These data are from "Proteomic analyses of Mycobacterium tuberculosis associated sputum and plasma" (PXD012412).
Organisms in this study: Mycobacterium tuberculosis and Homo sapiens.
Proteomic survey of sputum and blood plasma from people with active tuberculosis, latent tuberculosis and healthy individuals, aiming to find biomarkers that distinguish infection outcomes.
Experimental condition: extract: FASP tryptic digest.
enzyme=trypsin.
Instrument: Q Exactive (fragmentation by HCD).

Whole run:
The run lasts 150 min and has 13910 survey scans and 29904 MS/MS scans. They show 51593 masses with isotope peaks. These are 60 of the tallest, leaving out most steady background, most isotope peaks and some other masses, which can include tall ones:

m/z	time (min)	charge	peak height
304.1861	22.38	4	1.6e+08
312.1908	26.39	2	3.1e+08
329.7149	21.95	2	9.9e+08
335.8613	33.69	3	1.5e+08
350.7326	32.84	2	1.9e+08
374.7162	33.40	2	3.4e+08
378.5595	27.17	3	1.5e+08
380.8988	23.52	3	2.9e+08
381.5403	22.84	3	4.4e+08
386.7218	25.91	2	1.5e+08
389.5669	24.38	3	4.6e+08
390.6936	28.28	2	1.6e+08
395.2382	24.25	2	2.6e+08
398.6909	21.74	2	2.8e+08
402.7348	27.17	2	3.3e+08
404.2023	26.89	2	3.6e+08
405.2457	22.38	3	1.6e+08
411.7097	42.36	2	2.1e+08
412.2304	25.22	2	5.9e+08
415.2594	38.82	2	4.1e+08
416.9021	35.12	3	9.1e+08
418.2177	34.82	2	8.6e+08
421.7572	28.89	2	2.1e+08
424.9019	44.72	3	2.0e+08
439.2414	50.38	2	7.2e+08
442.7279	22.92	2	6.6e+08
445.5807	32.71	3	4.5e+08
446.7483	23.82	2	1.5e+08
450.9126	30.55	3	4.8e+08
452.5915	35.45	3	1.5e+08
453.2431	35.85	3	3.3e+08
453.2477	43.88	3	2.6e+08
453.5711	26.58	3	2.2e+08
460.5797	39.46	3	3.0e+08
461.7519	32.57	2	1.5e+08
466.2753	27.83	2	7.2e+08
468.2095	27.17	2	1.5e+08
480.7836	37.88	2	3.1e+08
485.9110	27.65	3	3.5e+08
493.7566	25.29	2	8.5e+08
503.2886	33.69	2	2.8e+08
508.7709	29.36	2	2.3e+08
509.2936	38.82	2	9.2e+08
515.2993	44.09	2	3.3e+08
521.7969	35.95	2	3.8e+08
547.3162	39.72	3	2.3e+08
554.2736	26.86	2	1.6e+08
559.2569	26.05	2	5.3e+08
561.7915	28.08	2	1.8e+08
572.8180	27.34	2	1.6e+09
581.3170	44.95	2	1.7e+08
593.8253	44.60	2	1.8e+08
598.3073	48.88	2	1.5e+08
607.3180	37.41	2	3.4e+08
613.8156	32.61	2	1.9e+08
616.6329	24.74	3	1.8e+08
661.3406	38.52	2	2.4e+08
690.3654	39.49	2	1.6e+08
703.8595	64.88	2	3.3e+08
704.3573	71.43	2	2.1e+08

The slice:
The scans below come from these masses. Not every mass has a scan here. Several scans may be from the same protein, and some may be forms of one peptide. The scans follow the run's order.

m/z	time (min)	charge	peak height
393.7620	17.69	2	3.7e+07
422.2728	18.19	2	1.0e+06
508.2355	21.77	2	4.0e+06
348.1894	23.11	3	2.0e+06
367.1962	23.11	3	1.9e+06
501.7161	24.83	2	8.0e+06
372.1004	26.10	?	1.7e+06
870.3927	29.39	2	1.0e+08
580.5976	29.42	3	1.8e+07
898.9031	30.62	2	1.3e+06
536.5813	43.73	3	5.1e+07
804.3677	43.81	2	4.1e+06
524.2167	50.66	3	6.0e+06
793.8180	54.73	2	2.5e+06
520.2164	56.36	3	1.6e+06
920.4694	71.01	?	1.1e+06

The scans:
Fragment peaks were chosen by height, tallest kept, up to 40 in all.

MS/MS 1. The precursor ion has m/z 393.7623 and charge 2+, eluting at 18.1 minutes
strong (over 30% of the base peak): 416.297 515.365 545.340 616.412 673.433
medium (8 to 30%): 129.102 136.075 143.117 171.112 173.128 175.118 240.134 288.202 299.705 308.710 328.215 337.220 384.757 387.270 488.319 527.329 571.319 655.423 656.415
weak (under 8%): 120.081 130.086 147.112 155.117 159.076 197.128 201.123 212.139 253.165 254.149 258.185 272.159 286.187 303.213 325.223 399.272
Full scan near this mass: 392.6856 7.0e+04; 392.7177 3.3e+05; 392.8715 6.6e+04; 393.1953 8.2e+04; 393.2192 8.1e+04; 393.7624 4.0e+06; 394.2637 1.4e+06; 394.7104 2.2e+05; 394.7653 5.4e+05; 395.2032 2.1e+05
Peptide call: LGTVIRK (0.99)
From: Alpha-amylase 1A (AMY1A, P0DUB6) (or a close relative)
Fragment ions: [(673.433, "y6"), (416.297, "y3"), (616.412, "y5"), (515.365, "y4"), (655.423, "y6-18"), (328.215, "y6-18^2+"), (171.112, "b2"), (173.128, "internal-TV-28"), (129.102, "y1-18"), (337.220, "y6^2+"), (299.705, "y5-18^2+"), (143.117, "a2"), (308.710, "y5^2+"), (384.757, "precursor-18^2+"), (303.213, "y2"), (147.112, "y1"), (254.149, "b3-18"), (130.086, "y1-17"), (286.187, "y2-17"), (159.076, "internal-GT"), (272.159, "b3"), (201.123, "internal-TV"), (258.185, "y4^2+"), (399.272, "y3-17")]

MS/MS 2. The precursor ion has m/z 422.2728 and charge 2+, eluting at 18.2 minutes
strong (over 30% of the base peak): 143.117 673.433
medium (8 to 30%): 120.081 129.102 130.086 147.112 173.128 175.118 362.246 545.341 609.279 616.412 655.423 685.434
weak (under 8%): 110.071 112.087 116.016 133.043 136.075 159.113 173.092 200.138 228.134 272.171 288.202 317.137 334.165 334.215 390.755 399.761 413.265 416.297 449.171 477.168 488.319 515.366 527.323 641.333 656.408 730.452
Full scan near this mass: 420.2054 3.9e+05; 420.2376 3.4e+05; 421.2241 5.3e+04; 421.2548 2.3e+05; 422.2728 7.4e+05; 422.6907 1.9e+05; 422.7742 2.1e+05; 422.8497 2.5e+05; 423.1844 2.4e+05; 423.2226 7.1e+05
Against scan 1, the neutral mass is about 57.02 Da heavier. Shared peaks include that scan's y1, y3, y4, y5 and y6. Shifted by that mass: scan 1's b2 to 228.134.
Peptide call: (cam)-LGTVIRK (0.70)
From: Alpha-amylase 1A (AMY1A, P0DUB6) (or a close relative), if the peptide is right
Fragment ions: [(143.117, "a1"), (673.433, "y6"), (129.102, "y1-18"), (616.412, "y5"), (147.112, "y1"), (655.423, "y6-18"), (130.086, "y1-17"), (515.366, "y4"), (228.134, "b2"), (416.297, "y3"), (200.138, "a2"), (112.087, "Imm-R-17"), (656.408, "y6-17"), (413.265, "precursor-18^2+")]

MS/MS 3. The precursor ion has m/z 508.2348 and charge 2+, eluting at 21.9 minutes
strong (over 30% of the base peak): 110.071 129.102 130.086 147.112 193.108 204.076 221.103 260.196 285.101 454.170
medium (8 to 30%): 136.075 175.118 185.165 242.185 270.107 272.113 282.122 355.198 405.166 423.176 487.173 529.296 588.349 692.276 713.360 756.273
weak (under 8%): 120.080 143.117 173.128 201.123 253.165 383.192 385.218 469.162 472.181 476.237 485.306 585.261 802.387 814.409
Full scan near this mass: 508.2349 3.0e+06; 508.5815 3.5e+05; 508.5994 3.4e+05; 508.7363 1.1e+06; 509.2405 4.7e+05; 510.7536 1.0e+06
Peptide call: HM(ox)W(ox)PGDIK (0.85)
From: Alpha-amylase 1A (AMY1A, P0DUB6) (or a close relative)
Fragment ions: [(110.071, "Imm-H"), (147.112, "y1"), (129.102, "y1-18"), (260.196, "y2"), (130.086, "y1-17"), (221.103, "b2-64"), (285.101, "b2"), (270.107, "internal-PGD"), (713.360, "y6-18"), (529.296, "y5"), (692.276, "b6-64"), (423.176, "b3-64"), (756.273, "b6"), (487.173, "b3"), (242.185, "y2-18"), (472.181, "internal-W(ox)PGD"), (383.192, "internal-PGDI"), (469.162, "b3-18"), (476.237, "precursor-64^2+"), (814.409, "y7-64")]

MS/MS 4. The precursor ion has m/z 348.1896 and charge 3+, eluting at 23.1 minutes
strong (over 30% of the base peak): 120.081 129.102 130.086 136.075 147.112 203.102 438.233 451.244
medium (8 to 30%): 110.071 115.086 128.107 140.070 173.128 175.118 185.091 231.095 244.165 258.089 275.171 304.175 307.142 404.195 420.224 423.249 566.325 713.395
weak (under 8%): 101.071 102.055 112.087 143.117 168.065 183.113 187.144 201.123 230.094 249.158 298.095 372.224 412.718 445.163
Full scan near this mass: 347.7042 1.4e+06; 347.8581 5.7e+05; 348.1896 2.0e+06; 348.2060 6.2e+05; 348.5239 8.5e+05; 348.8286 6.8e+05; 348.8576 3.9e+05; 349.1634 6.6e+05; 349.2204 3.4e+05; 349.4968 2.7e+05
Peptide call: VTEFKYGAK (0.99)
From: Alpha-amylase 1A (AMY1A, P0DUB6) (or a close relative)
Fragment ions: [(129.102, "y1-18"), (120.081, "Imm-F"), (147.112, "y1"), (136.075, "Imm-Y"), (130.086, "y1-17"), (438.233, "y4"), (713.395, "y6"), (275.171, "y3"), (173.128, "a2"), (566.325, "y5"), (420.224, "y4-18"), (201.123, "b2"), (183.113, "b2-18"), (102.055, "Imm-E"), (412.718, "y7-18^2+")]

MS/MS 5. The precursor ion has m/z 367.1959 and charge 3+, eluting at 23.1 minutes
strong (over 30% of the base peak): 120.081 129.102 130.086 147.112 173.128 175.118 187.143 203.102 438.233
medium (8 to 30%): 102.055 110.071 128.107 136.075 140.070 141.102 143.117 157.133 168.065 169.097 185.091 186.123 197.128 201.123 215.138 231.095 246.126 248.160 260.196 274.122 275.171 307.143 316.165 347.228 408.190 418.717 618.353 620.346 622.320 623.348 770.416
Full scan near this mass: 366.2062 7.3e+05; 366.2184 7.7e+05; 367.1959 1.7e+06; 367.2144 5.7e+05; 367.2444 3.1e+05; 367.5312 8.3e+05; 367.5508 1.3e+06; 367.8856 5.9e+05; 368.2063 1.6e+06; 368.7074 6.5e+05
Against scan 4, this peptide measures about 57.02 Da heavier. Shared peaks include scan 4's b2, y1, y3 and y4. Moved by the same mass: that scan's y5 to 623.348, y6 to 770.416.
Peptide call: VTEFK(cam)YGAK (0.90)
From: Alpha-amylase 1A (AMY1A, P0DUB6) (or a close relative)
Fragment ions: [(129.102, "y1-18"), (147.112, "y1"), (120.081, "Imm-F"), (130.086, "y1-17"), (438.233, "y4"), (173.128, "a2"), (770.416, "y6"), (136.075, "Imm-Y"), (275.171, "y3"), (623.348, "y5"), (201.123, "b2"), (102.055, "Imm-E")]

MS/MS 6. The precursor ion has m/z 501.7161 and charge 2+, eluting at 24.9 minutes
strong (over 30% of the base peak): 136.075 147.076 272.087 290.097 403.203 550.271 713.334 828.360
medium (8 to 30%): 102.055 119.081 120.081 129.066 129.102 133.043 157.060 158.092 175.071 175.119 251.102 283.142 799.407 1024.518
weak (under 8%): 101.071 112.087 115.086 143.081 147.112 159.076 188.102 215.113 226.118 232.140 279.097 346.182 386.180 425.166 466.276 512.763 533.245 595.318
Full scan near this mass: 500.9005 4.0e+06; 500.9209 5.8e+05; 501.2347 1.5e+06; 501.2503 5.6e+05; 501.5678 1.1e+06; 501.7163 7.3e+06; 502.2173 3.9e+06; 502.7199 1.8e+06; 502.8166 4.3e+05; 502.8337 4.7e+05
Peptide call: SSDYFGNGR (0.99)
From: Alpha-amylase 1A (AMY1A, P0DUB6) (or a close relative)
Fragment ions: [(550.271, "y5"), (403.203, "y4"), (713.334, "y6"), (136.075, "Imm-Y"), (828.360, "y7"), (272.087, "b3-18"), (147.076, "a2"), (290.097, "b3"), (157.060, "b2-18"), (251.102, "internal-DY-28"), (120.081, "Imm-F"), (175.119, "y1"), (175.071, "b2"), (158.092, "y1-17"), (533.245, "y5-17"), (386.180, "y4-17"), (232.140, "y2"), (346.182, "y3"), (279.097, "internal-DY"), (112.087, "Imm-R-17"), (215.113, "y2-17")]

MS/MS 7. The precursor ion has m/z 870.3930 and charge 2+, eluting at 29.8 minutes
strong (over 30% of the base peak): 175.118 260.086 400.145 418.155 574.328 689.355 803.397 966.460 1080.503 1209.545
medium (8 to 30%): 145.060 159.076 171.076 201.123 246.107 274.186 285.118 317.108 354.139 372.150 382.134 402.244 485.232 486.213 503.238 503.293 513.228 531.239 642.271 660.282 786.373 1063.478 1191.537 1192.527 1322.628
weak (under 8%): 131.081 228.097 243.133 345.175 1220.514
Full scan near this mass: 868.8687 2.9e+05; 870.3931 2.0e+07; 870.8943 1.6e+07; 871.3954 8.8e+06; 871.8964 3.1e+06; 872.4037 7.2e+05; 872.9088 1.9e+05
Peptide call: TGSGDIENYNDATQVR (0.99)
From: Alpha-amylase 1A (AMY1A, P0DUB6) (or a close relative)
Fragment ions: [(1209.545, "y10"), (1080.503, "y9"), (803.397, "y7"), (574.328, "y5"), (400.145, "b5-18"), (966.460, "y8"), (418.155, "b5"), (175.118, "y1"), (260.086, "internal-SGD"), (689.355, "y6"), (159.076, "b2"), (503.293, "y4"), (1322.628, "y11"), (317.108, "internal-GSGD"), (274.186, "y2"), (1192.527, "y10-17"), (402.244, "y3"), (513.228, "b6-18"), (1191.537, "y10-18"), (531.239, "b6"), (145.060, "internal-GS"), (1063.478, "y9-17"), (246.107, "b3"), (642.271, "b7-18"), (285.118, "b4-18"), (660.282, "b7"), (786.373, "y7-17"), (131.081, "a2"), (228.097, "b3-18"), (243.133, "internal-IE")]

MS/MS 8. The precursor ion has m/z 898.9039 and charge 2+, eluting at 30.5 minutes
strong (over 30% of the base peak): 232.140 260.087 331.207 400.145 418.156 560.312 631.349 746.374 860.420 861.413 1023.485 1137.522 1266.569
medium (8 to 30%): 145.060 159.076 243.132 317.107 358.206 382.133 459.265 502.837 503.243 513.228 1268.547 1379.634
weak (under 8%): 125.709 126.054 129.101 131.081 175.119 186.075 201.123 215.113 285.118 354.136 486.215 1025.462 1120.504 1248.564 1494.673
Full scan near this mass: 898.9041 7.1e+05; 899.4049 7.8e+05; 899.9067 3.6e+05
Peptide call: unidentified

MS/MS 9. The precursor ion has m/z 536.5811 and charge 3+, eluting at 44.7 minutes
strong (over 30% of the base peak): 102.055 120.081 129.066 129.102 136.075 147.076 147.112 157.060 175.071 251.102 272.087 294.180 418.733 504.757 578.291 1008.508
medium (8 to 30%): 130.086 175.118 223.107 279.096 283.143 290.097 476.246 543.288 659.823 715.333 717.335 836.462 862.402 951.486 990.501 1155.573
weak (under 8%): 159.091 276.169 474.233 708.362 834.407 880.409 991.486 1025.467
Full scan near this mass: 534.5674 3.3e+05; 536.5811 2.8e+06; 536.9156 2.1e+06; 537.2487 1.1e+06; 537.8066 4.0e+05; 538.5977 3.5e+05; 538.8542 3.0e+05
Compared with scan 6, the neutral mass is about 605.30 Da heavier. Recurring here: scan 6's b2 and b3. Shifted by that mass: scan 6's y3 to 951.486 (y8 here), y4 to 1008.508 (y9 here), y5 to 1155.573 (y10 here).
Peptide call: SSDYFGN(deam)GRVTEFK (0.99)
From: Alpha-amylase 1A (AMY1A, P0DUB6) (or a close relative)
Fragment ions: [(136.075, "Imm-Y"), (120.081, "Imm-F"), (251.102, "internal-DY-28"), (147.076, "a2"), (294.180, "y2"), (1008.508, "y9"), (578.291, "y10^2+"), (129.102, "y1-18"), (147.112, "y1"), (175.071, "b2"), (272.087, "b3-18"), (504.757, "y9^2+"), (102.055, "Imm-E"), (418.733, "y7^2+"), (157.060, "b2-18"), (130.086, "y1-17"), (836.462, "y7"), (1155.573, "y10"), (290.097, "b3"), (279.096, "internal-DY"), (659.823, "y11^2+"), (951.486, "y8"), (717.335, "y12^2+"), (476.246, "y8^2+"), (990.501, "y9-18"), (991.486, "y9-17"), (276.169, "y2-18")]

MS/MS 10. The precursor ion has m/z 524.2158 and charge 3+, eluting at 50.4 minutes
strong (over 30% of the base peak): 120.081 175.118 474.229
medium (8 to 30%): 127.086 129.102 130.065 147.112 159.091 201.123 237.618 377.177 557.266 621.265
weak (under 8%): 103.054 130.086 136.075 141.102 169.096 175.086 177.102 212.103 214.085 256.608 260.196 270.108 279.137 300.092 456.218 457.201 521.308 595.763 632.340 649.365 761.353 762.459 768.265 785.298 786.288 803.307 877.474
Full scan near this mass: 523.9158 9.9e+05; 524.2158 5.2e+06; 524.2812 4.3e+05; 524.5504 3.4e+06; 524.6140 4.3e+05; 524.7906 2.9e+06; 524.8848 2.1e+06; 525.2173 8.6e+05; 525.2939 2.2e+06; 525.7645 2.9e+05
Peptide call: NW(ox)GEGWGFM(ox)PSDR (0.30) or NWGEGW(ox)GFM(ox)PSDR (0.10)
From: Alpha-amylase 1A (AMY1A, P0DUB6) (or a close relative), if the peptide is right
Fragment ions (top candidate): [(474.229, "y4"), (120.081, "Imm-F"), (175.118, "y1"), (557.266, "y5-64"), (621.265, "y5"), (159.091, "Imm-W"), (377.177, "y3"), (237.618, "y4^2+"), (761.353, "y7-64"), (457.201, "y4-17"), (803.307, "b7"), (785.298, "b7-18"), (786.288, "b7-17"), (456.218, "y4-18")]

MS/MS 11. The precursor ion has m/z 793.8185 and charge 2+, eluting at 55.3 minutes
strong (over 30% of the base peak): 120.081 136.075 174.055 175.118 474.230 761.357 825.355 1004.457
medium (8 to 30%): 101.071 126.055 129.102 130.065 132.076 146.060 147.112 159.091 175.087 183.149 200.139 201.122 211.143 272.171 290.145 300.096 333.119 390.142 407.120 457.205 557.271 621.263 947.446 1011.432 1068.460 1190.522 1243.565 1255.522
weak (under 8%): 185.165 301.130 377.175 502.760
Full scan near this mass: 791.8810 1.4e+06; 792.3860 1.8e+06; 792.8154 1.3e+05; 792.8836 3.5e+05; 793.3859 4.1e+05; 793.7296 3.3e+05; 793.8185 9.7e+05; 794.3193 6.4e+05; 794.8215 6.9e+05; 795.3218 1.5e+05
Peptide call: NW(diox)GEGWGFM(ox)PSDR (0.85)
From: Alpha-amylase 1A (AMY1A, P0DUB6) (or a close relative)
Fragment ions: [(474.230, "y4"), (175.118, "y1"), (761.357, "y7-64"), (825.355, "y7"), (120.081, "Imm-F"), (1004.457, "y9-64"), (333.119, "b2"), (1190.522, "y11-64"), (1068.460, "y9"), (159.091, "Imm-W"), (621.263, "y5"), (390.142, "b3"), (457.205, "y4-17"), (1011.432, "y8"), (290.145, "y2"), (377.175, "y3"), (301.130, "internal-GWG")]

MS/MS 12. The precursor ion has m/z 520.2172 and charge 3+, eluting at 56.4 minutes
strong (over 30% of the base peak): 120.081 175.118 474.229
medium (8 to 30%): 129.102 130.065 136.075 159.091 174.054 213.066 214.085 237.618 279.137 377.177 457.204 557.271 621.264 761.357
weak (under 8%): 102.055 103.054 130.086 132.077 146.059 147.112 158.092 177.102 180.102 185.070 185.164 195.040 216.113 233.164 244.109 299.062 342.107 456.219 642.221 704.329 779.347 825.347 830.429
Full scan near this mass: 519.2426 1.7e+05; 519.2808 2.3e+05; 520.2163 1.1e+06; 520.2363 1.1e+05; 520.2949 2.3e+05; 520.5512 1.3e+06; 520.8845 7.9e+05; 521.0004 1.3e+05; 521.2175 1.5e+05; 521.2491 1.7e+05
Peptide call: NWGEGW(kyn)GFM(ox)PSDR (0.20) or NW(kyn)GEGWGFM(ox)PSDR (0.20)
From: Alpha-amylase 1A (AMY1A, P0DUB6) (or a close relative), if the peptide is right
Fragment ions (top candidate): [(474.229, "y4"), (120.081, "Imm-F"), (175.118, "y1"), (159.091, "Imm-W"), (621.264, "y5"), (761.357, "y7-64"), (237.618, "y4^2+"), (377.177, "y3"), (457.204, "y4-17"), (244.109, "internal-WG"), (216.113, "internal-WG-28"), (825.347, "y7"), (456.219, "y4-18"), (704.329, "y6-64"), (158.092, "y1-17"), (102.055, "Imm-E")]

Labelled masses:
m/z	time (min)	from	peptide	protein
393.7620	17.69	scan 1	LGTVIRK	AMY1A (or a close relative)
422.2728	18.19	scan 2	(cam)-LGTVIRK (uncertain)	AMY1A (or a close relative), if the peptide is right
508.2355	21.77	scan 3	HM(ox)W(ox)PGDIK	AMY1A (or a close relative)
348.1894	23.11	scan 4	VTEFKYGAK	AMY1A (or a close relative)
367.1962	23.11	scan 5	VTEFK(cam)YGAK	AMY1A (or a close relative)
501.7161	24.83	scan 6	SSDYFGNGR	AMY1A (or a close relative)
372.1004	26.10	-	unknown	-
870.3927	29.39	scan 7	TGSGDIENYNDATQVR	AMY1A (or a close relative)
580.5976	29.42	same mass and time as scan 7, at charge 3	TGSGDIENYNDATQVR	AMY1A (or a close relative)
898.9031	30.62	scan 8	unknown	-
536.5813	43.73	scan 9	SSDYFGN(deam)GRVTEFK	AMY1A (or a close relative)
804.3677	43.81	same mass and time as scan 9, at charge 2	SSDYFGN(deam)GRVTEFK	AMY1A (or a close relative)
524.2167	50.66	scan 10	NW(ox)GEGWGFM(ox)PSDR (only a guess)	AMY1A (or a close relative), if the peptide is right
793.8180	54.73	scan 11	NW(diox)GEGWGFM(ox)PSDR	AMY1A (or a close relative)
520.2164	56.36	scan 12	NWGEGW(kyn)GFM(ox)PSDR (only a guess)	AMY1A (or a close relative), if the peptide is right
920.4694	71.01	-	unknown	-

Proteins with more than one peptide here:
- Scans 1, 3, 4, 5, 6, 7, 9 and 11: 7 peptides of Alpha-amylase 1A (AMY1A, P0DUB6). These scans cover residues 158-173, 216-223, 259-283 and 294-306 of its 511 residues. Each could also come from a close relative. Scans 2, 10 and 12 may belong here too.